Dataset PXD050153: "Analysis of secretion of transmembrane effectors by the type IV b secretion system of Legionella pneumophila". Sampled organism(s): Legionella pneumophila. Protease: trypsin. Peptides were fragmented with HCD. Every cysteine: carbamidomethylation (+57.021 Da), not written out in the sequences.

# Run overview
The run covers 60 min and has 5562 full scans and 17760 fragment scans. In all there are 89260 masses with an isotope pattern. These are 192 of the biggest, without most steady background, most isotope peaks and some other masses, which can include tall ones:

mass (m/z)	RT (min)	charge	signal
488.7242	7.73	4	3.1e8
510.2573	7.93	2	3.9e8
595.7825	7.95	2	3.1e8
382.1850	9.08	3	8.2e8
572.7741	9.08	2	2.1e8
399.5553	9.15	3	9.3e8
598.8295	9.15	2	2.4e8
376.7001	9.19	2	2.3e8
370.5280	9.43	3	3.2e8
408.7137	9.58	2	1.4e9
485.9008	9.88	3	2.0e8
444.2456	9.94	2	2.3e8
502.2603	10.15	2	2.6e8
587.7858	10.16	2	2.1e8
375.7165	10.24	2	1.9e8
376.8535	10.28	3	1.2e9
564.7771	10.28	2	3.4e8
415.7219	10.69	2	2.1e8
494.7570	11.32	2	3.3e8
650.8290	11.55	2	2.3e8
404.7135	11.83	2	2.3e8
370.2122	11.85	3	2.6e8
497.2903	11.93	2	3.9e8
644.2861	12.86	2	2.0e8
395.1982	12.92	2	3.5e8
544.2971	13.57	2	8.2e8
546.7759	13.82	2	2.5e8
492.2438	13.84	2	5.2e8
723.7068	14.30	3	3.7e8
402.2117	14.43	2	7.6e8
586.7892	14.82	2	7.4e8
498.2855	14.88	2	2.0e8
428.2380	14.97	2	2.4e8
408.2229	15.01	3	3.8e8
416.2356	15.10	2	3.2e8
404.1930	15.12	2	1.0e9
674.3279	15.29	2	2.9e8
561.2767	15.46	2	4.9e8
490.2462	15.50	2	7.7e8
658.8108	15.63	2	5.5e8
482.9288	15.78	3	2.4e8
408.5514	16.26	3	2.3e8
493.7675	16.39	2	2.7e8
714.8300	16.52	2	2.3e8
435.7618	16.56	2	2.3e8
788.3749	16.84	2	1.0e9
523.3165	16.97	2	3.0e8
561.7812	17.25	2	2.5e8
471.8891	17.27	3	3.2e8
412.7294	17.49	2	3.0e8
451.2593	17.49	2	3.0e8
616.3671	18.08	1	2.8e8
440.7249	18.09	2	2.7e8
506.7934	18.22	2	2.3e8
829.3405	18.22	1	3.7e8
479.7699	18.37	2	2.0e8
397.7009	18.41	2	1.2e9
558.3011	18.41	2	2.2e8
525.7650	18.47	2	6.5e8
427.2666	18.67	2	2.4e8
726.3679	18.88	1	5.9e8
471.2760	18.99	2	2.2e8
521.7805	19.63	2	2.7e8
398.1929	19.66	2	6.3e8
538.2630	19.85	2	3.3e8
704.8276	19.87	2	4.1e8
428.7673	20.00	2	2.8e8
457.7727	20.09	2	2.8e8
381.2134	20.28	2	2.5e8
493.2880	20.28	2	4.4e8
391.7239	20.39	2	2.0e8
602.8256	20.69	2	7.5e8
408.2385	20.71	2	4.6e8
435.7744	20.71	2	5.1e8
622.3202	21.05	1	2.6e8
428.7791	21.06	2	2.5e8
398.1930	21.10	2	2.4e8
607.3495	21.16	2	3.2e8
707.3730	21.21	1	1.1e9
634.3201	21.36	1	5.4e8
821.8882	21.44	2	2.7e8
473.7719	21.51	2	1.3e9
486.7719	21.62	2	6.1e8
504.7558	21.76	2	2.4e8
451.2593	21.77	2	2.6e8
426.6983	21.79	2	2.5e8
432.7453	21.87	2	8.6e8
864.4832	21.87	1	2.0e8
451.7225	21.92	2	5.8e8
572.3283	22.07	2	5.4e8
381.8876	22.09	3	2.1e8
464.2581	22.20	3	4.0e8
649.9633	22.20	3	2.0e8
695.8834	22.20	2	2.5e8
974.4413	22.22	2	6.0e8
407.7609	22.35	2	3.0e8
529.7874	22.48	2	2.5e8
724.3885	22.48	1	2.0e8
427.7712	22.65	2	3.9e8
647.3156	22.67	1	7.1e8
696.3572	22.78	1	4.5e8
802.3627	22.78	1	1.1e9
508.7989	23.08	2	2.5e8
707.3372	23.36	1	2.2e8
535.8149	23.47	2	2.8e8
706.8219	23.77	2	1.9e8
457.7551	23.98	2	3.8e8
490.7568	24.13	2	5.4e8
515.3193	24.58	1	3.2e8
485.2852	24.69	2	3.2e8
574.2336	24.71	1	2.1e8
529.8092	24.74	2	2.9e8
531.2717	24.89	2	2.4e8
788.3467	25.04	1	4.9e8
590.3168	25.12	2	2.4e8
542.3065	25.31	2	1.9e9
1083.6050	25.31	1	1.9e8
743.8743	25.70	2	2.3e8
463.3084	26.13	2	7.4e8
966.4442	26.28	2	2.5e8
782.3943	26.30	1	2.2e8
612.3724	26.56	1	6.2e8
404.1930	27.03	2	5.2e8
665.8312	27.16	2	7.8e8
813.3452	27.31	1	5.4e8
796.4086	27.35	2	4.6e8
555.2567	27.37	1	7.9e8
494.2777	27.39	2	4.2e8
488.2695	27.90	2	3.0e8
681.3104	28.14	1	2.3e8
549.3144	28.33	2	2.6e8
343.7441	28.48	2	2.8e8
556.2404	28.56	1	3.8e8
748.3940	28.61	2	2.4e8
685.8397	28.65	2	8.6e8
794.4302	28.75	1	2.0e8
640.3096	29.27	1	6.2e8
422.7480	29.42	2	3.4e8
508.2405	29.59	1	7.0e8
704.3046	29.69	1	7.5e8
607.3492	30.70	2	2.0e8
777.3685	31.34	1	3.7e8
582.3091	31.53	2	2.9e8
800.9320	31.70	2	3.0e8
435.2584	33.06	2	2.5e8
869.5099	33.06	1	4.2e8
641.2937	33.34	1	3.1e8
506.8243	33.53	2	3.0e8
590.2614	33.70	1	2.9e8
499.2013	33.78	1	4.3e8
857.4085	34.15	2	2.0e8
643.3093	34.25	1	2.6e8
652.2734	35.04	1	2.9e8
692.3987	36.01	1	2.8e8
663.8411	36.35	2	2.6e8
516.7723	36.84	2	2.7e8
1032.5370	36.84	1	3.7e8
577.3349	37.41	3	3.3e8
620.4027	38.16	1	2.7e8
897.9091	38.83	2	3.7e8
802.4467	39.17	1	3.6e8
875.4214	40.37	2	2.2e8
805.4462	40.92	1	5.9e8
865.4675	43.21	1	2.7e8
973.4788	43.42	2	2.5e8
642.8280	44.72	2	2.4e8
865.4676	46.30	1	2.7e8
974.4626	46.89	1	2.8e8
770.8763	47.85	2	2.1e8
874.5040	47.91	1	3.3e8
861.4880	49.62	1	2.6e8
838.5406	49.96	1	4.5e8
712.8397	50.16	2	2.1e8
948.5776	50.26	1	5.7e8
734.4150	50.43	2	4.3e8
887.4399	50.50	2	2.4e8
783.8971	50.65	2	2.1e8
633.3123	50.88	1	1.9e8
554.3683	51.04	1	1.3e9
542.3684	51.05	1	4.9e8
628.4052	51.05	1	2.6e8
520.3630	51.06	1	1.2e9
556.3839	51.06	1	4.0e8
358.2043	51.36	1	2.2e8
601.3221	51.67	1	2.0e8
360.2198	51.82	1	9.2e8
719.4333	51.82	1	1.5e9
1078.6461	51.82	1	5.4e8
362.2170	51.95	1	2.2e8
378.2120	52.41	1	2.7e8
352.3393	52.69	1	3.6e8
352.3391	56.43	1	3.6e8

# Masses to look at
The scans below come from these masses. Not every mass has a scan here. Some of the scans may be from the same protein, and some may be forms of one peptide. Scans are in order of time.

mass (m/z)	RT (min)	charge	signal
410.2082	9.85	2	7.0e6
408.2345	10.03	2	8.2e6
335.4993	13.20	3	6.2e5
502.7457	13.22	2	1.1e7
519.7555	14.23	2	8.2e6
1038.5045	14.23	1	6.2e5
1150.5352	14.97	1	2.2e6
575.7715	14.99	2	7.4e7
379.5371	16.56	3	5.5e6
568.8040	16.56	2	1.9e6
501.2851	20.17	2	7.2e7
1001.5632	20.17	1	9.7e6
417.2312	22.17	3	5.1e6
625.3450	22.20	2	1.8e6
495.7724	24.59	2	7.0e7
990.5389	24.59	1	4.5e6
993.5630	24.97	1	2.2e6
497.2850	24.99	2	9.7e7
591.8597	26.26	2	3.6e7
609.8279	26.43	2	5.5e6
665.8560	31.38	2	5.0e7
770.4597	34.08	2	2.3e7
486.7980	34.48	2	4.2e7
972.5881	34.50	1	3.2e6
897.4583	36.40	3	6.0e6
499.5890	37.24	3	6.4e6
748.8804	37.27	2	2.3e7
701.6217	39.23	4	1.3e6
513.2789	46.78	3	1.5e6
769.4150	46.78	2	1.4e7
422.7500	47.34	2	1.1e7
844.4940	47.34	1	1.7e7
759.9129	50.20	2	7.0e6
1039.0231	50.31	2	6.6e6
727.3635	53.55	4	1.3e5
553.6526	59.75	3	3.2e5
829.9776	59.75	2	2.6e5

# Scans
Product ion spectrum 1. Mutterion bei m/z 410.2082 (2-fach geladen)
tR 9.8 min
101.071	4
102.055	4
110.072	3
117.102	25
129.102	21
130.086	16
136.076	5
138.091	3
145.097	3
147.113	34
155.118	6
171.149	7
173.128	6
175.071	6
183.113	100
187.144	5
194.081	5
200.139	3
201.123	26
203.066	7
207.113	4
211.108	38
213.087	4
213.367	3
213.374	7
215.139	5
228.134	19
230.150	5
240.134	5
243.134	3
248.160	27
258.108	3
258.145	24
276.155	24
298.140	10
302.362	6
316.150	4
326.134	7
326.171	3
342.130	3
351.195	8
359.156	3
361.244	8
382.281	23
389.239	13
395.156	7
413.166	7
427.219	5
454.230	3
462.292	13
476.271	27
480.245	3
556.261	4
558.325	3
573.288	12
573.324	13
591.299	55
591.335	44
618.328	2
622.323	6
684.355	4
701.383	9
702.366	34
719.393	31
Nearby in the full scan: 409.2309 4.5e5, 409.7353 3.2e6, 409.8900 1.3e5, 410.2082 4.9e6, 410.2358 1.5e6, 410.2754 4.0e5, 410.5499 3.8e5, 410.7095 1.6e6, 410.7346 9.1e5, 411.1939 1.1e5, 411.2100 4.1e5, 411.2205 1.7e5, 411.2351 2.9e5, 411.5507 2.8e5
Assignments: 147.113 y1; 276.155 y2; 389.239 y3; 476.271 y4; 591.299 y5; 129.102 y1-H2O; 130.086 y1-NH3; 258.145 y2-H2O; 573.288 y5-H2O; 211.108 b2-H2O; 326.134 b3-H2O; 413.166 b4-H2O; 102.055 a1; 201.123 a2; 316.150 a3
Sequences that fit:
  EVDSIEK	95%
Source protein: enoyl-CoA hydratase (JBJ86_02880, A0AAN5PHH2)

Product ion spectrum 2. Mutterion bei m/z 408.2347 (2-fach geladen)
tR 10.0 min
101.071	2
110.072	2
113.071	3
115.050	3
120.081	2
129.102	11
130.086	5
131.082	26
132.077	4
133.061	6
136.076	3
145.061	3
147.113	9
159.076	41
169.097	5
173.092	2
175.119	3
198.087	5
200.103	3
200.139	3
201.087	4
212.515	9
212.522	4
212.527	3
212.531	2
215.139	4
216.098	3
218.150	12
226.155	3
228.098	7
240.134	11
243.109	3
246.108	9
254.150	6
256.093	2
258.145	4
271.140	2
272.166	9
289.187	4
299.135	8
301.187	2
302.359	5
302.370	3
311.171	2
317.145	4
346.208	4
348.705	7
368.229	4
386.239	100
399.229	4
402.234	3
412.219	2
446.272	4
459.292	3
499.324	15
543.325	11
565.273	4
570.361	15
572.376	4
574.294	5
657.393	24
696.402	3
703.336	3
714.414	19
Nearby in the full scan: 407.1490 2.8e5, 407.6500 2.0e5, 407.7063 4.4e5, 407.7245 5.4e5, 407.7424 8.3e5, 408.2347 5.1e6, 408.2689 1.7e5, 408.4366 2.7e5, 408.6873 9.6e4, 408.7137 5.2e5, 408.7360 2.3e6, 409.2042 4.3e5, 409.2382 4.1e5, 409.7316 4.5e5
Assignments: 147.113 y1; 218.150 y2; 289.187 y3; 386.239 y4; 499.324 y5; 570.361 y6; 657.393 y7; 714.414 y8; 159.076 b2; 246.108 b3; 317.145 b4; 129.102 y1-H2O; 130.086 y1-NH3; 200.139 y2-H2O; 368.229 y4-H2O; 696.402 y8-H2O; 348.705 y8-H2O^2; 228.098 b3-H2O; 299.135 b4-H2O; 412.219 b5-H2O; 131.082 a2; 399.229 p-H2O^2; 145.061 internal GS; 169.097 internal PA; 198.087 internal GSA-H2O; 216.098 internal GSA; 240.134 internal PAA
Sequences that fit:
  TGSAIPAAK	99%
Source protein: enoyl-CoA hydratase (JBJ86_02880, A0AAN5PHH2)

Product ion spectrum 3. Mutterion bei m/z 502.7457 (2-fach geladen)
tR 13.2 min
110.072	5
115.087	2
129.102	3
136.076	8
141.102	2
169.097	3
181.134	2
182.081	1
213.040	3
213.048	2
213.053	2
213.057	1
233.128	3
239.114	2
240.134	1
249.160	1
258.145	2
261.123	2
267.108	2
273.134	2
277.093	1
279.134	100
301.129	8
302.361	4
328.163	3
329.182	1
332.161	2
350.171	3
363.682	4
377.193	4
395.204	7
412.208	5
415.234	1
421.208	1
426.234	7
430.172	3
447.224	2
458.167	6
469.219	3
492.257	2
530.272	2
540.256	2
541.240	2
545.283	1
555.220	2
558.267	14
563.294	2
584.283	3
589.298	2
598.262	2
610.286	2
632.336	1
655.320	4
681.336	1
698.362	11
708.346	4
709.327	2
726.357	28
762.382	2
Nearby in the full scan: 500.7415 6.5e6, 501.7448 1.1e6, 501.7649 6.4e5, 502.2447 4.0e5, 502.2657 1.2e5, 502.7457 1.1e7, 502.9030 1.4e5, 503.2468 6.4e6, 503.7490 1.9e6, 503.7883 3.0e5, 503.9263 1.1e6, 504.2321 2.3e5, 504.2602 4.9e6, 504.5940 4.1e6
Assignments: 182.081 y1; 279.134 y2; 350.171 y3; 447.224 y4; 610.286 y5; 258.145 b2; 395.204 b3; 558.267 b4; 655.320 b5; 328.163 b5^2; 726.357 b6; 363.682 b6^2; 412.208 b7^2; 261.123 y2-H2O; 332.161 y3-H2O; 240.134 b2-H2O; 377.193 b3-H2O; 540.256 b4-H2O; 541.240 b4-NH3; 708.346 b6-H2O; 709.327 b6-NH3; 530.272 a4; 698.362 a6; 141.102 internal PA-CO; 169.097 internal PA; 239.114 internal EH-CO; 267.108 internal EH; 273.134 internal HY-CO; 301.129 internal HY; 430.172 internal EHY; 469.219 internal HYPA; 110.072 immonium H; 136.076 immonium Y
Sequences that fit:
  KEHYPAPY	99%
Source protein: enoyl-CoA hydratase (JBJ86_02880, A0AAN5PHH2)

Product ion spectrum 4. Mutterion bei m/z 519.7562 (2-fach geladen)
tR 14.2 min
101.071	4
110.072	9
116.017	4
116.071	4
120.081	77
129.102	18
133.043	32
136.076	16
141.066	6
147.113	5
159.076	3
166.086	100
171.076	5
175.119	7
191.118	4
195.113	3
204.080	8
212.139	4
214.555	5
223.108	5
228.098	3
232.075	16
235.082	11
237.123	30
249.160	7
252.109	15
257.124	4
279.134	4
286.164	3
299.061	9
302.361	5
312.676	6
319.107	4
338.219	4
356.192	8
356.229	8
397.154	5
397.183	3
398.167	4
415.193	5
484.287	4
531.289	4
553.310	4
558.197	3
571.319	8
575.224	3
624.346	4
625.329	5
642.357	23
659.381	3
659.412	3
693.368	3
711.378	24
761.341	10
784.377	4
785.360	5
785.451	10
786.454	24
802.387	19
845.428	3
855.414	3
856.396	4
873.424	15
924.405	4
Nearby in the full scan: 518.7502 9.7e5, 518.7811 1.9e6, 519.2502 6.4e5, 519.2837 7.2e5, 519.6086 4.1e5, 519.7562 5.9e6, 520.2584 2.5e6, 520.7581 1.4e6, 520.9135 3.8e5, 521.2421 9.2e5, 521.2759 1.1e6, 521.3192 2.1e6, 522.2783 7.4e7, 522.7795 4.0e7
Assignments: 166.086 y1; 237.123 y2; 397.154 y3; 356.229 b3; 484.287 b4; 571.319 b5; 286.164 b5^2; 642.357 b6; 802.387 b7; 873.424 b8; 338.219 b3-H2O; 553.310 b5-H2O; 624.346 b6-H2O; 625.329 b6-NH3; 312.676 b6-H2O^2; 784.377 b7-H2O; 785.360 b7-NH3; 855.414 b8-H2O; 856.396 b8-NH3; 845.428 a8; 141.066 internal SA-H2O; 159.076 internal SA; 204.080 internal AC-CO; 232.075 internal AC; 257.124 internal QQ; 319.107 internal SAC; 356.192 internal VQQ; 415.193 internal QQSA; 101.071 immonium Q; 120.081 immonium F; 133.043 immonium C(cam)
Sequences that fit:
  KVQQSACAF	99%
Source protein: enoyl-CoA hydratase (JBJ86_02880, A0AAN5PHH2)

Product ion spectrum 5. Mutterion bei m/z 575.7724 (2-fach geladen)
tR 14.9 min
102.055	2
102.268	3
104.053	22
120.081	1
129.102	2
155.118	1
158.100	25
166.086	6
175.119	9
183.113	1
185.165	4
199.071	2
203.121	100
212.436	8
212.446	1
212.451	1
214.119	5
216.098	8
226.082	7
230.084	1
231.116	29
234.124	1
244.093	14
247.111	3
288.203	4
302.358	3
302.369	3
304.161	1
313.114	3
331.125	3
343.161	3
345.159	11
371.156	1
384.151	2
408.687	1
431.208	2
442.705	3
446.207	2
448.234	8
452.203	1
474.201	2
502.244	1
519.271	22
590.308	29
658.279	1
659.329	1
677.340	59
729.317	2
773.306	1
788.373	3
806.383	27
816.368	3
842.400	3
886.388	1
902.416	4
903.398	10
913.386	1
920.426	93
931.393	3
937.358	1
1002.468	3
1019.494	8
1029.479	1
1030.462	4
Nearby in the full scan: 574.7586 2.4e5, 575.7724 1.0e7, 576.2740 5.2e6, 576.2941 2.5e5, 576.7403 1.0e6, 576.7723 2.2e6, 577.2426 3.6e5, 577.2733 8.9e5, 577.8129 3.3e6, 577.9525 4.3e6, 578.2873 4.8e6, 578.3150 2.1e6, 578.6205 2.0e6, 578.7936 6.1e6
Assignments: 175.119 y1; 288.203 y2; 448.234 y3; 519.271 y4; 590.308 y5; 677.340 y6; 806.383 y7; 920.426 y8; 1019.494 y9; 231.116 b2; 345.159 b3; 474.201 b4; 431.208 y3-NH3; 502.244 y4-NH3; 659.329 y6-H2O; 788.373 y7-H2O; 902.416 y8-H2O; 903.398 y8-NH3; 452.203 y8-NH3^2; 1002.468 y9-NH3; 203.121 a2; 446.207 a4; 214.119 internal VN; 216.098 internal NE-CO; 226.082 internal NE-H2O; 244.093 internal NE; 313.114 internal NES-H2O; 331.125 internal NES; 343.161 internal VNE; 102.055 immonium E; 104.053 immonium M
Sequences that fit:
  MVNESAACIR	99%
Source protein: enoyl-CoA hydratase (JBJ86_02880, A0AAN5PHH2)

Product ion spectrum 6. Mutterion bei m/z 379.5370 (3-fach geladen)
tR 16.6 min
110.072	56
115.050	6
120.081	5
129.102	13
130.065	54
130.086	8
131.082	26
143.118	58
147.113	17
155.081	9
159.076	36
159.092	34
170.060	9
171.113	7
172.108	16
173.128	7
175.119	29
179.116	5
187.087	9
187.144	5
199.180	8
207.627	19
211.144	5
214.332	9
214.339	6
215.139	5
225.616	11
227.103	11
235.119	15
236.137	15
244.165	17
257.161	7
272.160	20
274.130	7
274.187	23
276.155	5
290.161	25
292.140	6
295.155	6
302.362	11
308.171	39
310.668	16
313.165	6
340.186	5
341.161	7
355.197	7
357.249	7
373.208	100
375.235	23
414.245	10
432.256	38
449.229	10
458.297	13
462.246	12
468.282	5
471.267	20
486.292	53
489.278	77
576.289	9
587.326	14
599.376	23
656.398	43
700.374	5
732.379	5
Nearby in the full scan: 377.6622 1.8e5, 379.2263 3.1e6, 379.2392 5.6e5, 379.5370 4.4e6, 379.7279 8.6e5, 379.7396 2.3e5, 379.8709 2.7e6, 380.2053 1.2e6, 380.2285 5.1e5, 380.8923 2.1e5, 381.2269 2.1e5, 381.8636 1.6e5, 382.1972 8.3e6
Assignments: 175.119 y1; 274.187 y2; 375.235 y3; 432.256 y4; 489.278 y5; 732.379 y7; 171.113 b2; 308.171 b3; 462.246 b5; 257.161 y2-NH3; 179.116 y3-H2O^2; 414.245 y4-H2O; 207.627 y4-H2O^2; 471.267 y5-H2O; 236.137 y5-H2O^2; 290.161 b3-H2O; 143.118 a2; 115.050 internal GG; 131.082 internal GT-CO; 155.081 internal PG; 159.076 internal GT; 235.119 internal HP; 292.140 internal HPG; 341.161 internal PGW; 110.072 immonium H; 159.092 immonium W
Sequences that fit:
  GIHPGWGGTVR	99%
Source protein: enoyl-CoA hydratase (JBJ86_02880, A0AAN5PHH2)

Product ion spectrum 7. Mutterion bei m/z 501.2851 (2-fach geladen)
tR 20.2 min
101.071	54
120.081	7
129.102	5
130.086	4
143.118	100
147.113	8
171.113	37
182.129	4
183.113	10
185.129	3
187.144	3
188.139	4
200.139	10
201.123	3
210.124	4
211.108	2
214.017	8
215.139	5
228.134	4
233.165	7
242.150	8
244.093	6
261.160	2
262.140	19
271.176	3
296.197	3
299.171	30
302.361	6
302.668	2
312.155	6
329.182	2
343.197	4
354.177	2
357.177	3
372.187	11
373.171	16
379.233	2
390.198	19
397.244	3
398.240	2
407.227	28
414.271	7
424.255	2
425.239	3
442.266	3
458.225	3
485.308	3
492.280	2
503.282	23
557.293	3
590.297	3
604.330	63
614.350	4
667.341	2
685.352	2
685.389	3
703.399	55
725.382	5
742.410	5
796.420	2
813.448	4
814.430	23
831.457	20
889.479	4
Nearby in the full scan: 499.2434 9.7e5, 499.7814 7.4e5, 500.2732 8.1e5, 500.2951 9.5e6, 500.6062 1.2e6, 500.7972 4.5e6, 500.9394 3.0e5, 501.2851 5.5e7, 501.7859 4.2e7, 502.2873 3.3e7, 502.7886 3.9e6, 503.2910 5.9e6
Assignments: 147.113 y1; 262.140 y2; 390.198 y3; 503.282 y4; 604.330 y5; 302.668 y5^2; 703.399 y6; 831.457 y7; 171.113 b2; 299.171 b3; 398.240 b4; 129.102 y1-H2O; 130.086 y1-NH3; 372.187 y3-H2O; 373.171 y3-NH3; 685.389 y6-H2O; 343.197 y6-H2O^2; 813.448 y7-H2O; 814.430 y7-NH3; 407.227 y7-H2O^2; 143.118 a2; 271.176 a3; 492.280 p-H2O^2; 183.113 internal VT-H2O; 187.144 internal TL-CO; 200.139 internal QV-CO; 201.123 internal VT; 215.139 internal TL; 228.134 internal QV; 242.150 internal LQ; 244.093 internal QD; 329.182 internal QVT; 357.177 internal LQD; 442.266 internal LQVT; 458.225 internal TLQD; 101.071 immonium Q
Sequences that fit:
  GLQVTLQDK	99%
Source protein: enoyl-CoA hydratase (JBJ86_02880, A0AAN5PHH2)

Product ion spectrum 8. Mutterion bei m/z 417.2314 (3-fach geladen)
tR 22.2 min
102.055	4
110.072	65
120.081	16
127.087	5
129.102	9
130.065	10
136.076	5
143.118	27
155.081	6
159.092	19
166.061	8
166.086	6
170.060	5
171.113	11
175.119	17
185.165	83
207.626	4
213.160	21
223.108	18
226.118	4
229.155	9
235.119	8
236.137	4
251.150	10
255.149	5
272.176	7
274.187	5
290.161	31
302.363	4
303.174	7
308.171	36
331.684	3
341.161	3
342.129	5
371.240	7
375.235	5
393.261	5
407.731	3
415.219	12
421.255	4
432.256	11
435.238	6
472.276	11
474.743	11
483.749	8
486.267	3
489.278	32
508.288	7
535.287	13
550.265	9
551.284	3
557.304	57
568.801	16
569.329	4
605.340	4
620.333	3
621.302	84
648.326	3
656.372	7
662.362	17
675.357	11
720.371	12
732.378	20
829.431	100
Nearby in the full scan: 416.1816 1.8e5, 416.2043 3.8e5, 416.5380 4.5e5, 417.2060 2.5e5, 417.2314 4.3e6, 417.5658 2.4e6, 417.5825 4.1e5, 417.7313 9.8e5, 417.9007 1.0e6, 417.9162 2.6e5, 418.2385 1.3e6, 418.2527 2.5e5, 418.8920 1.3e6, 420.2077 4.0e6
Relative to scan 6, this peptide measures about 113.08 Da heavier. Shared peaks include scan 6's y1, y2, y3, y4, y5 and y7. Shifted by that mass: scan 6's b3 to 421.255 (b4 here).
Assignments: 175.119 y1; 274.187 y2; 375.235 y3; 432.256 y4; 489.278 y5; 675.357 y6; 732.378 y7; 829.431 y8; 415.219 y8^2; 483.749 y9^2; 568.801 y11^2; 171.113 b2; 421.255 b4; 207.626 y4-H2O^2; 236.137 y5-H2O^2; 474.743 y9-H2O^2; 143.118 a2; 393.261 a4; 308.171 internal GIH; 341.161 internal PGW; 110.072 immonium H; 159.092 immonium W
Sequences that fit:
  LGIHPGWGGTVR	99%
Source protein: enoyl-CoA hydratase (JBJ86_02880, A0AAN5PHH2)

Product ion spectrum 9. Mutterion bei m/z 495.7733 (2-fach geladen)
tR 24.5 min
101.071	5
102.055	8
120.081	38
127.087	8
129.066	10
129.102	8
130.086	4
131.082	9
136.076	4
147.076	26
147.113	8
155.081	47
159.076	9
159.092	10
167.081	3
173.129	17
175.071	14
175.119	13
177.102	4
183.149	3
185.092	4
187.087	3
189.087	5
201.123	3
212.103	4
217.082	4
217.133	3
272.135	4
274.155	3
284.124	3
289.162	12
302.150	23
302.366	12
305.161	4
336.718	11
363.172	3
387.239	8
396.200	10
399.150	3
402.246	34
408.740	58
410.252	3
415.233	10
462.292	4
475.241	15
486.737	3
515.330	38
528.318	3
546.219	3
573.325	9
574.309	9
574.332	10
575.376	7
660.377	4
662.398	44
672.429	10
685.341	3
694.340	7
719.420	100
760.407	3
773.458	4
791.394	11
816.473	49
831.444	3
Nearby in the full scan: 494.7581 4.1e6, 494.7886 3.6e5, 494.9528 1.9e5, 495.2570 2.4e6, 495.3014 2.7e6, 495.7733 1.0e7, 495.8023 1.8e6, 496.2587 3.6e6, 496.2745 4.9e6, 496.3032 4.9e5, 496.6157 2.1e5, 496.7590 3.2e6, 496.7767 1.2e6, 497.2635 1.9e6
Assignments: 175.119 y1; 289.162 y2; 402.246 y3; 515.330 y4; 662.398 y5; 719.420 y6; 816.473 y7; 408.740 y7^2; 175.071 b2; 272.135 y2-NH3; 147.076 a2; 127.087 internal PG-CO; 155.081 internal PG; 167.081 internal SP-H2O; 185.092 internal SP; 302.150 internal PGF; 415.233 internal PGFL; 528.318 internal PGFLI; 120.081 immonium F
Sequences that fit:
  SSPGFLINR	99%
Source protein: enoyl-CoA hydratase (JBJ86_02880, A0AAN5PHH2)

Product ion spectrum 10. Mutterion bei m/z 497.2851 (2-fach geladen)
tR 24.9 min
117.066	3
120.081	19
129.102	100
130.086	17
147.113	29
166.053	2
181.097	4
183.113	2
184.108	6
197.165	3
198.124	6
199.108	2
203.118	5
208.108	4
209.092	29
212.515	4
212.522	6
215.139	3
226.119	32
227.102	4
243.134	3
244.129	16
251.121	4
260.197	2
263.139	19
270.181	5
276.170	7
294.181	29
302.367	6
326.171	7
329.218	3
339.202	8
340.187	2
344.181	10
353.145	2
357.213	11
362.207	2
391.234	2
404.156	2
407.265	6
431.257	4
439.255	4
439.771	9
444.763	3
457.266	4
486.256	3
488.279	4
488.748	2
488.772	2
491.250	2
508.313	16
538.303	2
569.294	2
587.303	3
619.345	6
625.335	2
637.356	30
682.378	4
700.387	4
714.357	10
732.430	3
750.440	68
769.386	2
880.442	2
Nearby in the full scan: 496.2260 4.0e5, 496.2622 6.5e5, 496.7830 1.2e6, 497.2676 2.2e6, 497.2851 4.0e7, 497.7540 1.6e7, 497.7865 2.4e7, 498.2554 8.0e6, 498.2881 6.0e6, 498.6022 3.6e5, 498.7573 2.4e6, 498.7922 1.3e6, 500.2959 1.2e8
Assignments: 147.113 y1; 294.181 y2; 407.265 y3; 508.313 y4; 637.356 y5; 750.440 y6; 439.771 y7^2; 244.129 b2; 357.213 b3; 486.256 b4; 587.303 b5; 700.387 b6; 129.102 y1-H2O; 130.086 y1-NH3; 276.170 y2-H2O; 619.345 y5-H2O; 732.430 y6-H2O; 431.257 y7-NH3^2; 226.119 b2-H2O; 227.102 b2-NH3; 339.202 b3-H2O; 340.187 b3-NH3; 569.294 b5-H2O; 682.378 b6-H2O; 329.218 a3; 488.279 p-H2O^2; 488.772 p-NH3^2; 215.139 internal TL; 243.134 internal LE; 326.171 internal LET-H2O; 344.181 internal LET; 362.207 internal TLF; 457.266 internal LETL; 491.250 internal ETLF; 120.081 immonium F
Sequences that fit:
  DKLETLFK	99%
Source protein: enoyl-CoA hydratase (JBJ86_02880, A0AAN5PHH2)

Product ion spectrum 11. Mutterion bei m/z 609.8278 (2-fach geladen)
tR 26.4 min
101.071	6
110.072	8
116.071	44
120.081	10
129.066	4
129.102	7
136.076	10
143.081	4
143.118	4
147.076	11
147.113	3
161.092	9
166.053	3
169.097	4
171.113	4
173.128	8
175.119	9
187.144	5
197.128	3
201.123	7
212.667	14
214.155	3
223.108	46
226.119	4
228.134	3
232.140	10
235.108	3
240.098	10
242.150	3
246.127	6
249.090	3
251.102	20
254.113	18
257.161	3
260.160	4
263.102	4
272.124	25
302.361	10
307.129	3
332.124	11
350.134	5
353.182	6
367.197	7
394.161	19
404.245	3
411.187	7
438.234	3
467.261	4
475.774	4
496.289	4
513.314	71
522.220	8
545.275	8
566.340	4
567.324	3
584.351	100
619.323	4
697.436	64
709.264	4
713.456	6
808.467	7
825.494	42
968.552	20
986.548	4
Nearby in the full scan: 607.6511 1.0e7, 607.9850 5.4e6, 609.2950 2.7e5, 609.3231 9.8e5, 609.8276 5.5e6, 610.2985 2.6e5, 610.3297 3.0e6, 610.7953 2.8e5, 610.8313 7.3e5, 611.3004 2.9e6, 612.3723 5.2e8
Assignments: 175.119 y1; 232.140 y2; 513.314 y5; 257.161 y5^2; 584.351 y6; 697.436 y7; 825.494 y8; 968.552 y9; 251.102 b2; 394.161 b3; 522.220 b4; 496.289 y5-NH3; 567.324 y6-NH3; 808.467 y8-NH3; 475.774 y9-H2O^2; 223.108 a2; 143.118 internal IG-CO; 169.097 internal AP; 171.113 internal IG; 214.155 internal QI-CO; 242.150 internal QI; 254.113 internal E[Methyl]Q-H2O; 272.124 internal E[Methyl]Q; 307.129 internal YE[Methyl]; 101.071 immonium Q; 136.076 immonium Y
Sequences that fit:
  SYE[Methyl]QIAPAIGR	90%
Source protein: enoyl-CoA hydratase (JBJ86_02880, A0AAN5PHH2)

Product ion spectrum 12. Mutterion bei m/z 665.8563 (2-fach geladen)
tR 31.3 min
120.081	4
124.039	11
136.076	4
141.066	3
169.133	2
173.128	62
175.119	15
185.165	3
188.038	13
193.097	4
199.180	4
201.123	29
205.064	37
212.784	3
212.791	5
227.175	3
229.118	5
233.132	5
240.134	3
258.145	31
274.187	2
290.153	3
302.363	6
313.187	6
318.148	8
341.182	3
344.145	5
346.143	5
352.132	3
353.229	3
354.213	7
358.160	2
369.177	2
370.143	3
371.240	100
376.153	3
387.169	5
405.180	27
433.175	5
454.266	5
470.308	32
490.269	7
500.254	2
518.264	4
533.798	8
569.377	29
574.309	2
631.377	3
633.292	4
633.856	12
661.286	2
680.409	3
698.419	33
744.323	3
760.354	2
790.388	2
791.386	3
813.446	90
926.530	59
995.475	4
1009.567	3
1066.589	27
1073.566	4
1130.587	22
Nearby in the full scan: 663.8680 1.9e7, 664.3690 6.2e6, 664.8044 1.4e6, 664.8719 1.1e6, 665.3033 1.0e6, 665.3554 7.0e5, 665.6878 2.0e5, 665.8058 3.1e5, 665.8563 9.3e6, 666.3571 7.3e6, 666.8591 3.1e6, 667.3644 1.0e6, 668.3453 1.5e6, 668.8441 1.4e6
Assignments: 175.119 y1; 274.187 y2; 371.240 y3; 470.308 y4; 569.377 y5; 698.419 y6; 813.446 y7; 926.530 y8; 1073.566 y9; 1130.587 y10; 201.123 b2; 258.145 b3; 405.180 b4; 518.264 b5; 633.292 b6; 353.229 y3-H2O; 354.213 y3-NH3; 680.409 y6-H2O; 1009.567 y9-CH4SO; 1066.589 y10-CH4SO; 240.134 b3-H2O; 341.182 b4-CH4SO; 387.169 b4-H2O; 454.266 b5-CH4SO; 500.254 b5-H2O; 744.323 b7-H2O; 173.128 a2; 490.269 a5; 633.856 p-CH4SO^2; 205.064 internal GM[Oxidation]; 229.118 internal ID; 318.148 internal LGM[Oxidation]; 344.145 internal DEV; 358.160 internal IDE; 376.153 internal M[Oxidation]ID; 433.175 internal GM[Oxidation]ID
Sequences that fit:
  SLGM[Oxidation]IDEVVPVR	99%
Source protein: enoyl-CoA hydratase (JBJ86_02880, A0AAN5PHH2)

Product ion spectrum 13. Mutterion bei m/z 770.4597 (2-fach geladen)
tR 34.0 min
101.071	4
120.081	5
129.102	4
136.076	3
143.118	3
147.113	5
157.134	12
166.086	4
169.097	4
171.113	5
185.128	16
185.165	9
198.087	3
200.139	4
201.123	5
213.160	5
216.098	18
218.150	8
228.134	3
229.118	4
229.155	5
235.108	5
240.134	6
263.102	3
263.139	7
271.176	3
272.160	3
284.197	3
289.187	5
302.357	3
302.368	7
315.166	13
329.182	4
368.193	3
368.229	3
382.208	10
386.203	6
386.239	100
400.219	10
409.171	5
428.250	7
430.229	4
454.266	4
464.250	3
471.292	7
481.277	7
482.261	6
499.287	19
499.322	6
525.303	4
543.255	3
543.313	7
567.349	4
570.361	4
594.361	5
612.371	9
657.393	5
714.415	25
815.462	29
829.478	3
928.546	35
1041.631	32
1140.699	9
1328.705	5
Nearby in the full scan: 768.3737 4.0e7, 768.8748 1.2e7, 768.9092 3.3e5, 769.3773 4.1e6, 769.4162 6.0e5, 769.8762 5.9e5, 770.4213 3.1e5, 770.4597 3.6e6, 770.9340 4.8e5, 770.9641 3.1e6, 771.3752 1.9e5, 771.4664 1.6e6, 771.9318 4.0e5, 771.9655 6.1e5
Against scan 2, the neutral mass is about 724.45 Da heavier. Recurring here: scan 2's y1, y2, y3, y4, y5, y6, y7 and y8.
Assignments: 147.113 y1; 218.150 y2; 289.187 y3; 386.239 y4; 499.322 y5; 570.361 y6; 657.393 y7; 714.415 y8; 815.462 y9; 928.546 y10; 1041.631 y11; 1140.699 y12; 185.128 b2; 272.160 b3; 400.219 b4; 499.287 b5; 612.371 b6; 129.102 y1-H2O; 200.139 y2-H2O; 201.123 y2-NH3; 271.176 y3-H2O; 368.229 y4-H2O; 382.208 b4-H2O; 481.277 b5-H2O; 482.261 b5-NH3; 594.361 b6-H2O; 157.134 a2; 471.292 a5; 169.097 internal PA; 185.165 internal VI-CO; 198.087 internal SQ-H2O; 213.160 internal VI; 216.098 internal SQ; 228.134 internal QV; 240.134 internal PAA; 315.166 internal SQV; 329.182 internal LSQ; 428.250 internal LSQV; 101.071 immonium Q
Sequences that fit:
  ALSQVILTGSAIPAAK	99%
Source protein: enoyl-CoA hydratase (JBJ86_02880, A0AAN5PHH2)

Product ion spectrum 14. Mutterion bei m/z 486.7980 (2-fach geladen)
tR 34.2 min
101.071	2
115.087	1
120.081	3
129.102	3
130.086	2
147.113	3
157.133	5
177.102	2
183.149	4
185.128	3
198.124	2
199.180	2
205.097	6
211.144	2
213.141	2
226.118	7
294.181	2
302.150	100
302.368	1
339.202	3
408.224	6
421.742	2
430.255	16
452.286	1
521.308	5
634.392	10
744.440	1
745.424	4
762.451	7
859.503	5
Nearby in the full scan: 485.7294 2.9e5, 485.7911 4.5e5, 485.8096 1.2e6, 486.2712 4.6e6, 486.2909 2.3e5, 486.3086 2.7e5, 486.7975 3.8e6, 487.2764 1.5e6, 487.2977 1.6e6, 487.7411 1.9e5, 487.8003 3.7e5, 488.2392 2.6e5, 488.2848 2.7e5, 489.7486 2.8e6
Assignments: 147.113 y1; 294.181 y2; 408.224 y4; 521.308 y5; 634.392 y6; 762.451 y7; 859.503 y8; 430.255 y8^2; 211.144 b2; 339.202 b3; 452.286 b4; 129.102 y1-H2O; 130.086 y1-NH3; 745.424 y7-NH3; 421.742 y8-NH3^2; 183.149 a2; 101.071 immonium Q; 120.081 immonium F
Sequences that fit:
  LPQLIGGFK	99%
Source protein: enoyl-CoA hydratase (JBJ86_02880, A0AAN5PHH2)

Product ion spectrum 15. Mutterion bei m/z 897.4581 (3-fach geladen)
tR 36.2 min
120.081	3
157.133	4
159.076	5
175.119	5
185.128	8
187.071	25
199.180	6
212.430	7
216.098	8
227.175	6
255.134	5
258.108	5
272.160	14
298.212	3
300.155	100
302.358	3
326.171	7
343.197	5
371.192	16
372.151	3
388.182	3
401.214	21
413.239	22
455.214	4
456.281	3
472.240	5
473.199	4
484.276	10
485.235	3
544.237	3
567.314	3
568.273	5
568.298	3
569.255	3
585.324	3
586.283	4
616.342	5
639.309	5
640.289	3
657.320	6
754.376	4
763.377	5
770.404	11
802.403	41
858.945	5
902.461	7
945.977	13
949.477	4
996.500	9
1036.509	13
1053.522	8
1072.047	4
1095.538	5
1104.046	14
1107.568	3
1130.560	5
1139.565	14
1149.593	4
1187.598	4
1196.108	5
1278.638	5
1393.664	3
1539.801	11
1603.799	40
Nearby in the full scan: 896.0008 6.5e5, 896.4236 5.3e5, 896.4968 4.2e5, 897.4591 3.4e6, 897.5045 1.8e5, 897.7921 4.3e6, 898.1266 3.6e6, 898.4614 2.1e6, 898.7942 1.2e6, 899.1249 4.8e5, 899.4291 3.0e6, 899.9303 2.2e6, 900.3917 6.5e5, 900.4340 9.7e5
Assignments: 175.119 y1; 401.214 y3; 616.342 y5; 763.377 y6; 949.477 y8; 1036.509 y9; 1149.593 y10; 1278.638 y11; 1393.664 y12; 1603.799 y14; 802.403 y14^2; 858.945 y15^2; 902.461 y16^2; 945.977 y17^2; 996.500 y18^2; 1053.522 y19^2; 1104.046 y20^2; 1139.565 y21^2; 1196.108 y22^2; 187.071 b2; 300.155 b3; 413.239 b4; 484.276 b5; 585.324 b6; 1539.801 y14-CH4SO; 770.404 y14-CH4SO^2; 1072.047 y20-CH4SO^2; 1095.538 y20-NH3^2; 1107.568 y21-CH4SO^2; 1130.560 y21-H2O^2; 1187.598 y22-NH3^2; 567.314 b6-H2O; 159.076 a2; 272.160 a3; 456.281 a5; 157.133 internal AI-CO; 185.128 internal AI; 199.180 internal II-CO; 216.098 internal TN; 227.175 internal II; 298.212 internal AII; 326.171 internal PLD; 388.182 internal ATNT; 455.214 internal PLDE; 568.298 internal PLDEI
Sequences that fit:
  DAIIATNTSSIPLDEISSVM[Oxidation]SKPER	99%
Source protein: enoyl-CoA hydratase (JBJ86_02880, A0AAN5PHH2)

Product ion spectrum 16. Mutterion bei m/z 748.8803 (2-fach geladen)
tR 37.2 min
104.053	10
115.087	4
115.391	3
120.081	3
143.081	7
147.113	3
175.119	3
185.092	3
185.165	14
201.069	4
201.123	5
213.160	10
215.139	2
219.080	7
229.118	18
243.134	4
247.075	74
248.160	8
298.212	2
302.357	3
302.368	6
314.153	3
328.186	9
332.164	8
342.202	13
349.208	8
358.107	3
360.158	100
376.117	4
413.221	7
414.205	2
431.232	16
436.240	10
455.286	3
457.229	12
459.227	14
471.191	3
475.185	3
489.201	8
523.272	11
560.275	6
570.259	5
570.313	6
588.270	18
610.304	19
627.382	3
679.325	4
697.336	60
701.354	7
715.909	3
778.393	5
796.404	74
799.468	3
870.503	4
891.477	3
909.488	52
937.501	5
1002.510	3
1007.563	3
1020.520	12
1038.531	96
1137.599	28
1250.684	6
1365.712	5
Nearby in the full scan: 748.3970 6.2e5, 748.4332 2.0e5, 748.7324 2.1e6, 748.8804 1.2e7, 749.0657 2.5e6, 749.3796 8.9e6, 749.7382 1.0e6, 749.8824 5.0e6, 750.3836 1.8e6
Assignments: 147.113 y1; 248.160 y2; 349.208 y3; 436.240 y4; 523.272 y5; 610.304 y6; 697.336 y7; 796.404 y8; 909.488 y9; 1038.531 y10; 1137.599 y11; 1250.684 y12; 1365.712 y13; 247.075 b2; 360.158 b3; 459.227 b4; 588.270 b5; 701.354 b6; 679.325 y7-H2O; 778.393 y8-H2O; 891.477 y9-H2O; 1020.520 y10-H2O; 570.259 b5-H2O; 219.080 a2; 332.164 a3; 431.232 a4; 560.275 a5; 185.165 internal LV-CO; 201.123 internal DL-CO; 213.160 internal LV; 215.139 internal EI-CO; 229.118 internal DL; 243.134 internal EI; 328.186 internal DLV; 342.202 internal LVE; 455.286 internal LVEI; 457.229 internal DLVE; 104.053 immonium M
Sequences that fit:
  MDLVEIVSSSSTTK	99%
Source protein: enoyl-CoA hydratase (JBJ86_02880, A0AAN5PHH2)

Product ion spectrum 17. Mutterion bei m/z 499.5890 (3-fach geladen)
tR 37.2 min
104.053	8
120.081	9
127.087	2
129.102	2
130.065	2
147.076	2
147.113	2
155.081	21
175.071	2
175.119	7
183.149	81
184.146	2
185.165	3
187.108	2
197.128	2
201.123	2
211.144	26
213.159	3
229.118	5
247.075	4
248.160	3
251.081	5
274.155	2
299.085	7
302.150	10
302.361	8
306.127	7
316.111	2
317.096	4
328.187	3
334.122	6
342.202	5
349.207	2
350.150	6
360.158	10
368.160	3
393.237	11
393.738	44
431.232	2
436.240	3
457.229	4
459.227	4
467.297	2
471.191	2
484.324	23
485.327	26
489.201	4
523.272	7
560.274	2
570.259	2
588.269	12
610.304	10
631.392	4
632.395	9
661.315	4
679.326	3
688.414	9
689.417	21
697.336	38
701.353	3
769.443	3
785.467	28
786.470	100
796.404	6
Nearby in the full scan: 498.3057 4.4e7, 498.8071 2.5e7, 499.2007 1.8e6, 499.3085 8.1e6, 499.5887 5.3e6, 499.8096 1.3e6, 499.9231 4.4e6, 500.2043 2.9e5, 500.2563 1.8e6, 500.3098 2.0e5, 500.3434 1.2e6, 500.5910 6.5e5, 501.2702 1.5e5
Same neutral mass as scan 16, in a different charge state and at about the same time. Shared peaks include that scan's y1, y2, y3, y4, y5, y6, y7 and y8.
Assignments: 147.113 y1; 248.160 y2; 349.207 y3; 436.240 y4; 523.272 y5; 610.304 y6; 697.336 y7; 796.404 y8; 247.075 b2; 360.158 b3; 459.227 b4; 588.269 b5; 701.353 b6; 129.102 y1-H2O; 679.326 y7-H2O; 570.259 b5-H2O; 431.232 a4; 560.274 a5; 104.053 immonium M
Sequences that fit:
  MDLVEIVSSSSTTK	99%
Source protein: enoyl-CoA hydratase (JBJ86_02880, A0AAN5PHH2)

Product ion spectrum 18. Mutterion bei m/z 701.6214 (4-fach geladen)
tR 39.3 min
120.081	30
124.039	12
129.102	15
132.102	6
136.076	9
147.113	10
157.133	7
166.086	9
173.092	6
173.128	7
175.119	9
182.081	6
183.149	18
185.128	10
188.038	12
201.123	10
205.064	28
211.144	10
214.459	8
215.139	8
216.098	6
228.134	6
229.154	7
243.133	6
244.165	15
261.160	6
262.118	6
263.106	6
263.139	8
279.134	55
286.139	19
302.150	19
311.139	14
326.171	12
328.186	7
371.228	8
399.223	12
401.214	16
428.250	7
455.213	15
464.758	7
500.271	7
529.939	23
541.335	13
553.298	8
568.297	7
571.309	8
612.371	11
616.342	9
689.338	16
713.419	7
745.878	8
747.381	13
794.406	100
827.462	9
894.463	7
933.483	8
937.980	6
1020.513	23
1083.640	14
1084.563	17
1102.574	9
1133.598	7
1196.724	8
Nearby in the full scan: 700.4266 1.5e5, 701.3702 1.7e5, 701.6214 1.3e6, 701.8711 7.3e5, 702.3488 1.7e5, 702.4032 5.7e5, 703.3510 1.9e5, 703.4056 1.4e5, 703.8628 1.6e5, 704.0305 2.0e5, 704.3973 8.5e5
Assignments: 175.119 y1; 401.214 y3; 616.342 y5; 747.381 y6; 933.483 y8; 1020.513 y9; 1133.598 y10; 689.338 y12^2; 745.878 y13^2; 794.406 y14^2; 529.939 y14^3; 894.463 y16^2; 937.980 y17^2; 428.250 b4; 541.335 b5; 612.371 b6; 713.419 b7; 827.462 b8; 464.758 b9^2; 1102.574 b11; 1084.563 b11-H2O; 326.171 internal PLD; 455.213 internal PLDE; 568.297 internal PLDEI
Sequences that fit:
  KDAIIATNTSSIPLDEISSVMSKPER with an M+1 precursor	99%
Source protein: enoyl-CoA hydratase (JBJ86_02880, A0AAN5PHH2)

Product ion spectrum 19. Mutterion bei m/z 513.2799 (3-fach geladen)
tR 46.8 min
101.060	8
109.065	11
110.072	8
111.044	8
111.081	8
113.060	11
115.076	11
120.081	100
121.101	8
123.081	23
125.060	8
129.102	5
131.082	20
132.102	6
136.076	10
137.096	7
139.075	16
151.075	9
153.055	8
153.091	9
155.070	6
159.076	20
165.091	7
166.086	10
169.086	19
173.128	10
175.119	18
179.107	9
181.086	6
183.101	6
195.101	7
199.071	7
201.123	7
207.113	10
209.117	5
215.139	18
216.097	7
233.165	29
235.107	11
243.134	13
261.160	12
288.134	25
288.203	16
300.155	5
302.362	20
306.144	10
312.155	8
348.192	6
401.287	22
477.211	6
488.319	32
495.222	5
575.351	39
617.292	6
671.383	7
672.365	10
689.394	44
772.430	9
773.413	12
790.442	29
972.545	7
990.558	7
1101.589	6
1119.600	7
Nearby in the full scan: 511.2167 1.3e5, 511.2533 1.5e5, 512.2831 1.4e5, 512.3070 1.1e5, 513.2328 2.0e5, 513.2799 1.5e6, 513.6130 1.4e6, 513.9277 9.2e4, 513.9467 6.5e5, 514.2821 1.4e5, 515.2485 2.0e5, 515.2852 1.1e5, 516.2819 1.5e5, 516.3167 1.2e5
Assignments: 175.119 y1; 288.203 y2; 401.287 y3; 488.319 y4; 575.351 y5; 689.394 y6; 790.442 y7; 990.558 y9; 1119.600 y10; 159.076 b2; 306.144 b3; 671.383 y6-H2O; 672.365 y6-NH3; 772.430 y7-H2O; 773.413 y7-NH3; 972.545 y9-H2O; 1101.589 y10-H2O; 288.134 b3-H2O; 617.292 b6-H2O; 131.082 a2; 173.128 internal SL-CO; 201.123 internal SL; 207.113 internal SF-CO; 215.139 internal LT; 216.097 internal TN; 233.165 internal FI-CO; 235.107 internal SF; 243.134 internal IE; 261.160 internal FI; 348.192 internal SFI; 120.081 immonium F
Sequences that fit:
  ASFIESLTNSSLLR	99%
Source protein: enoyl-CoA hydratase (JBJ86_02880, A0AAN5PHH2)

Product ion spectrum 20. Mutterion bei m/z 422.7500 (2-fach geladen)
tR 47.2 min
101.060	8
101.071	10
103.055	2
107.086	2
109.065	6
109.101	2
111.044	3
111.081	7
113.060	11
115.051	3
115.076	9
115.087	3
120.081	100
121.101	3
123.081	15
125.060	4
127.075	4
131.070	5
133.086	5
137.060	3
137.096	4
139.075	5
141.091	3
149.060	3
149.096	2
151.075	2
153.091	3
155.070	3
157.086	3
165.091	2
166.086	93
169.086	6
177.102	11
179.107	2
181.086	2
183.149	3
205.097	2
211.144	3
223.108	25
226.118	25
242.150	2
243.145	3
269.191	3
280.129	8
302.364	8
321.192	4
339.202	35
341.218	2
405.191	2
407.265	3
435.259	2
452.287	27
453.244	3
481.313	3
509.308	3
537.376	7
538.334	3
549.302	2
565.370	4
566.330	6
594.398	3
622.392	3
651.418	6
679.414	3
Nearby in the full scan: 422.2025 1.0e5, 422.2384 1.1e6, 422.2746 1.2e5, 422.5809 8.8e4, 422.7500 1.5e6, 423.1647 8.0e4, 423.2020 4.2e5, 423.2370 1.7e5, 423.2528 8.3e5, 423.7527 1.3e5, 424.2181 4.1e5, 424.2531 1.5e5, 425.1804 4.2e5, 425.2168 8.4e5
Against scan 14, this peptide measures about 128.10 Da lighter. Shared peaks include that scan's b2, b3 and b4. Shifted by that mass: that scan's y2 to 166.086 (y1 here), y4 to 280.129 (y3 here).
Assignments: 166.086 y1; 223.108 y2; 280.129 y3; 211.144 b2; 339.202 b3; 452.287 b4; 565.370 b5; 622.392 b6; 679.414 b7; 205.097 y2-H2O; 321.192 b3-H2O; 435.259 b4-NH3; 183.149 a2; 537.376 a5; 594.398 a6; 651.418 a7; 115.051 internal GG; 226.118 internal PQ; 242.150 internal QL; 341.218 internal LIGG; 509.308 internal PQLIG; 566.330 internal PQLIGG; 101.071 immonium Q; 120.081 immonium F
Sequences that fit:
  LPQLIGGF	99%
Source protein: enoyl-CoA hydratase (JBJ86_02880, A0AAN5PHH2)

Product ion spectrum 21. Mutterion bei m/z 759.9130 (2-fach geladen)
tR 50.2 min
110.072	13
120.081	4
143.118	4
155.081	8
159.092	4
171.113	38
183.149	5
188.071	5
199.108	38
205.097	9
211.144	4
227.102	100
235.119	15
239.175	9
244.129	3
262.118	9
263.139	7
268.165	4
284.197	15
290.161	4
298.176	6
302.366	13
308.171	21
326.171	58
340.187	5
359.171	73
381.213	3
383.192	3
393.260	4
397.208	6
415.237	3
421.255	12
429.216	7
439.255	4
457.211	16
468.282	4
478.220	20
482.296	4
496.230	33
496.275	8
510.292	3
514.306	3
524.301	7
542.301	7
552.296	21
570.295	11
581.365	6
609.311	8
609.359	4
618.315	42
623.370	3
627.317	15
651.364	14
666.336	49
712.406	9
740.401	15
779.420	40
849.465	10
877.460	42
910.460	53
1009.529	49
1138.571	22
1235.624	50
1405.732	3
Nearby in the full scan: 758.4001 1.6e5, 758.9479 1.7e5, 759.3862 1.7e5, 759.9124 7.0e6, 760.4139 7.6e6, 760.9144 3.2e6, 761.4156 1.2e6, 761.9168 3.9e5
Assignments: 205.097 y1; 262.118 y2; 359.171 y3; 496.230 y4; 609.311 y5; 666.336 y6; 779.420 y7; 910.460 y8; 1009.529 y9; 1138.571 y10; 1235.624 y11; 618.315 y11^2; 1405.732 y13; 171.113 b2; 284.197 b3; 510.292 b5; 609.359 b6; 740.401 b7; 478.220 y4-H2O; 143.118 a2; 482.296 a5; 581.365 a6; 712.406 a7; 155.081 internal PG; 183.149 internal LP-CO; 199.108 internal PE-CO; 211.144 internal LP; 227.102 internal PE; 235.119 internal HP; 268.165 internal GLP; 308.171 internal GIH; 326.171 internal PEV; 340.187 internal LPE; 397.208 internal GLPE; 415.237 internal MLGI; 421.255 internal LGIH; 439.255 internal LPEV; 457.211 internal PEVM; 570.295 internal PEVML; 627.317 internal PEVMLG; 110.072 immonium H; 159.092 immonium W
Sequences that fit:
  IGLPEVMLGIHPGW	99%
Source protein: enoyl-CoA hydratase (JBJ86_02880, A0AAN5PHH2)

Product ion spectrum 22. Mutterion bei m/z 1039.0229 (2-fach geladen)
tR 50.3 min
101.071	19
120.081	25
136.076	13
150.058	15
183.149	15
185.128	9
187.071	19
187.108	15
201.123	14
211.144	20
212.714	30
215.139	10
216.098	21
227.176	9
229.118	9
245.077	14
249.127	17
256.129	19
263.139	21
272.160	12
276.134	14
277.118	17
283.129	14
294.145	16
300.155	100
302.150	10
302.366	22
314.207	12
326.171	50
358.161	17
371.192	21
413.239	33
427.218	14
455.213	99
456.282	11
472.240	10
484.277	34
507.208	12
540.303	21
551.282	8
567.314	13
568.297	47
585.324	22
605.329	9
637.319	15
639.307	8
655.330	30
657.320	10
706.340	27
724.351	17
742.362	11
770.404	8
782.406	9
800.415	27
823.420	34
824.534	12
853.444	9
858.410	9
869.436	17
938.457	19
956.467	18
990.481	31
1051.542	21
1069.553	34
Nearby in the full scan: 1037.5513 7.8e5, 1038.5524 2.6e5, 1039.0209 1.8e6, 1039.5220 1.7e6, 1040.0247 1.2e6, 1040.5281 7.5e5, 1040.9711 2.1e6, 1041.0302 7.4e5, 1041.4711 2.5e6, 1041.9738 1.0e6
Relative to scan 15, this peptide measures about 613.32 Da lighter. The peaks in common include scan 15's b2, b3, b4, b5 and b6. Moved by the same mass: that scan's y6 to 150.058 (y1 here), y14 to 990.481 (y9 here).
Assignments: 150.058 y1; 249.127 y2; 990.481 y9; 187.071 b2; 300.155 b3; 413.239 b4; 484.277 b5; 585.324 b6; 800.415 b8; 567.314 b6-H2O; 782.406 b8-H2O; 869.436 b9-H2O; 956.467 b10-H2O; 1069.553 b11-H2O; 272.160 a3; 456.282 a5; 326.171 internal PLD; 358.161 internal LDE; 455.213 internal PLDE; 568.297 internal PLDEI; 655.330 internal PLDEIS
Sequences that fit:
  DAIIATNTSSIPLDEISSVM	90%
Source protein: enoyl-CoA hydratase (JBJ86_02880, A0AAN5PHH2)

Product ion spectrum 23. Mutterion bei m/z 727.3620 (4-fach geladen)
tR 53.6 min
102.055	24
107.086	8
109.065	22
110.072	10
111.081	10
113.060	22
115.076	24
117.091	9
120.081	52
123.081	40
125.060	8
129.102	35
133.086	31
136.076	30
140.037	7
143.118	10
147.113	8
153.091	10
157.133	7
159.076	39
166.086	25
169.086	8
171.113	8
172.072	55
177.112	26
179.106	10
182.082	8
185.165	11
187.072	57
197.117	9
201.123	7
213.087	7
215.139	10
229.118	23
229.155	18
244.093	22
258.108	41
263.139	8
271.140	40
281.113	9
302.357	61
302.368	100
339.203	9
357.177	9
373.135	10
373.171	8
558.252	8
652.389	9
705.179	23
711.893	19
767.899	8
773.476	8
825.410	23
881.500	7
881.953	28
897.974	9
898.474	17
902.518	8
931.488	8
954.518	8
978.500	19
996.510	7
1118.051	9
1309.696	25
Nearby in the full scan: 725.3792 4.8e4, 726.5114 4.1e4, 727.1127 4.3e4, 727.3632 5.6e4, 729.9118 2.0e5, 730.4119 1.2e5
Assignments: 147.113 y1; 978.500 y8; 767.899 y13^2; 825.410 y14^2; 881.953 y15^2; 931.488 y16^2; 187.072 b2; 258.108 b3; 357.177 b4; 558.252 b6; 129.102 y1-H2O; 159.076 a2; 373.135 internal NEE; 102.055 immonium E; 110.072 immonium H
Sequences that fit:
  DAAVNSINEEVLDELNSLLHEISHDK with an M+2 precursor	80%
  DAAVNSIN[Deamidated]EEVLDELNSLLHEISHDK with an M+1 precursor	10%
Source protein: enoyl-CoA hydratase (JBJ86_02880, A0AAN5PHH2)

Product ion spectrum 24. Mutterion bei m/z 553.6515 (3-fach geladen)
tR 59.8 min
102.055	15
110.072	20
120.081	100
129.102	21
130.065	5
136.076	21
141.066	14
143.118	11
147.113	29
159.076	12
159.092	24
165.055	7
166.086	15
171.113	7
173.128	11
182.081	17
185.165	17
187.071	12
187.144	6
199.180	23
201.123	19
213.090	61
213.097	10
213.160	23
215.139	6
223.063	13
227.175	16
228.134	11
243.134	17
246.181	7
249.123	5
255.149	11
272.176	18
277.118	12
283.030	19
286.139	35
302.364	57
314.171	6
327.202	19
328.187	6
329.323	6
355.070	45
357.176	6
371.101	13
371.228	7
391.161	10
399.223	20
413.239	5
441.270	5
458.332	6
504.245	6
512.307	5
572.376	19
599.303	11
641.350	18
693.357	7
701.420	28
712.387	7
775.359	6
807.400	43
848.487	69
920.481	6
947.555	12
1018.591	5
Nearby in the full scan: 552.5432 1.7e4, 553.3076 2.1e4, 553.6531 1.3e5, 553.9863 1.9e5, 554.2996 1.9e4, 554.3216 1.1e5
Assignments: 147.113 y1; 246.181 y2; 173.128 y3^2; 458.332 y4; 572.376 y5; 701.420 y6; 848.487 y7; 947.555 y8; 1018.591 y9; 187.071 b2; 286.139 b3; 399.223 b4; 512.307 b5; 641.350 b6; 712.387 b7; 129.102 y1-H2O; 159.076 a2; 371.228 a4; 314.171 internal IEA; 327.202 internal NLV; 328.187 internal DVI; 357.176 internal ENL; 391.161 internal FEN; 413.239 internal IEAV; 441.270 internal DVII; 504.245 internal FENL; 102.055 immonium E; 120.081 immonium F
Sequences that fit:
  ADVIIEAVFENLVVK	99%
Source protein: enoyl-CoA hydratase (JBJ86_02880, A0AAN5PHH2)

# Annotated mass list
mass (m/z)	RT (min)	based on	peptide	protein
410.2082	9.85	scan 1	EVDSIEK	enoyl-CoA hydratase (A0AAN5PHH2)
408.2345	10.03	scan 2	TGSAIPAAK	enoyl-CoA hydratase (A0AAN5PHH2)
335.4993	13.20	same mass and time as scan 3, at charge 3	KEHYPAPY	enoyl-CoA hydratase (A0AAN5PHH2)
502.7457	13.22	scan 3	KEHYPAPY	enoyl-CoA hydratase (A0AAN5PHH2)
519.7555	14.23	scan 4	KVQQSACAF	enoyl-CoA hydratase (A0AAN5PHH2)
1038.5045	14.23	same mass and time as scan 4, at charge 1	KVQQSACAF	enoyl-CoA hydratase (A0AAN5PHH2)
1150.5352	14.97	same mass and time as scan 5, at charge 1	MVNESAACIR	enoyl-CoA hydratase (A0AAN5PHH2)
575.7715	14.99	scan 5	MVNESAACIR	enoyl-CoA hydratase (A0AAN5PHH2)
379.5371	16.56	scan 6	GIHPGWGGTVR	enoyl-CoA hydratase (A0AAN5PHH2)
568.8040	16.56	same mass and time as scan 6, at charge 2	GIHPGWGGTVR	enoyl-CoA hydratase (A0AAN5PHH2)
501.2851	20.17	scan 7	GLQVTLQDK	enoyl-CoA hydratase (A0AAN5PHH2)
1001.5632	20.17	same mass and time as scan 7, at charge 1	GLQVTLQDK	enoyl-CoA hydratase (A0AAN5PHH2)
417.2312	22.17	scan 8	LGIHPGWGGTVR	enoyl-CoA hydratase (A0AAN5PHH2)
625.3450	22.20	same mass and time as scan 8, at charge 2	LGIHPGWGGTVR	enoyl-CoA hydratase (A0AAN5PHH2)
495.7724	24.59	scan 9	SSPGFLINR	enoyl-CoA hydratase (A0AAN5PHH2)
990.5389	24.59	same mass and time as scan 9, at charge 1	SSPGFLINR	enoyl-CoA hydratase (A0AAN5PHH2)
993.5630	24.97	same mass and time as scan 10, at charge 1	DKLETLFK	enoyl-CoA hydratase (A0AAN5PHH2)
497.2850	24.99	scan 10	DKLETLFK	enoyl-CoA hydratase (A0AAN5PHH2)
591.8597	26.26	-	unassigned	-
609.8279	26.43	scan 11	SYE[Methyl]QIAPAIGR	enoyl-CoA hydratase (A0AAN5PHH2)
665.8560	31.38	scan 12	SLGM[Oxidation]IDEVVPVR	enoyl-CoA hydratase (A0AAN5PHH2)
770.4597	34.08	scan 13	ALSQVILTGSAIPAAK	enoyl-CoA hydratase (A0AAN5PHH2)
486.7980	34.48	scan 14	LPQLIGGFK	enoyl-CoA hydratase (A0AAN5PHH2)
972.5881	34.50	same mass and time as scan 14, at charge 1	LPQLIGGFK	enoyl-CoA hydratase (A0AAN5PHH2)
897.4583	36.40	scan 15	DAIIATNTSSIPLDEISSVM[Oxidation]SKPER	enoyl-CoA hydratase (A0AAN5PHH2)
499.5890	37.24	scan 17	MDLVEIVSSSSTTK	enoyl-CoA hydratase (A0AAN5PHH2)
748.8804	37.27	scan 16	MDLVEIVSSSSTTK	enoyl-CoA hydratase (A0AAN5PHH2)
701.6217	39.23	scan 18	KDAIIATNTSSIPLDEISSVMSKPER with an M+1 precursor	enoyl-CoA hydratase (A0AAN5PHH2)
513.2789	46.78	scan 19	ASFIESLTNSSLLR	enoyl-CoA hydratase (A0AAN5PHH2)
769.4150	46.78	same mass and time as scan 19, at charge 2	ASFIESLTNSSLLR	enoyl-CoA hydratase (A0AAN5PHH2)
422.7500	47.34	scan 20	LPQLIGGF	enoyl-CoA hydratase (A0AAN5PHH2)
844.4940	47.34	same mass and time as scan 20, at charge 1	LPQLIGGF	enoyl-CoA hydratase (A0AAN5PHH2)
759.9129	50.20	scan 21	IGLPEVMLGIHPGW	enoyl-CoA hydratase (A0AAN5PHH2)
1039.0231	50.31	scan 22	DAIIATNTSSIPLDEISSVM	enoyl-CoA hydratase (A0AAN5PHH2)
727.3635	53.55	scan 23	DAAVNSINEEVLDELNSLLHEISHDK with an M+2 precursor (uncertain)	enoyl-CoA hydratase (A0AAN5PHH2)
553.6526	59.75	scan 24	ADVIIEAVFENLVVK	enoyl-CoA hydratase (A0AAN5PHH2)
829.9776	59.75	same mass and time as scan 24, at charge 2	ADVIIEAVFENLVVK	enoyl-CoA hydratase (A0AAN5PHH2)

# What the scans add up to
- Scans 1, 2, 3, 4, 5, 6, 7, 8, 9, 10, 11, 12, 13, 14, 15, 16, 17, 18, 19, 20, 21, 22, 23 and 24: 23 peptides of enoyl-CoA hydratase (JBJ86_02880, A0AAN5PHH2). These scans cover residues 25-50, 136-179, 182-193, 212-225, 242-249, 269-275, 330-349, 383-397, 410-435, 448-470, 483-491, 603-612 and 649-656 of its 672 residues.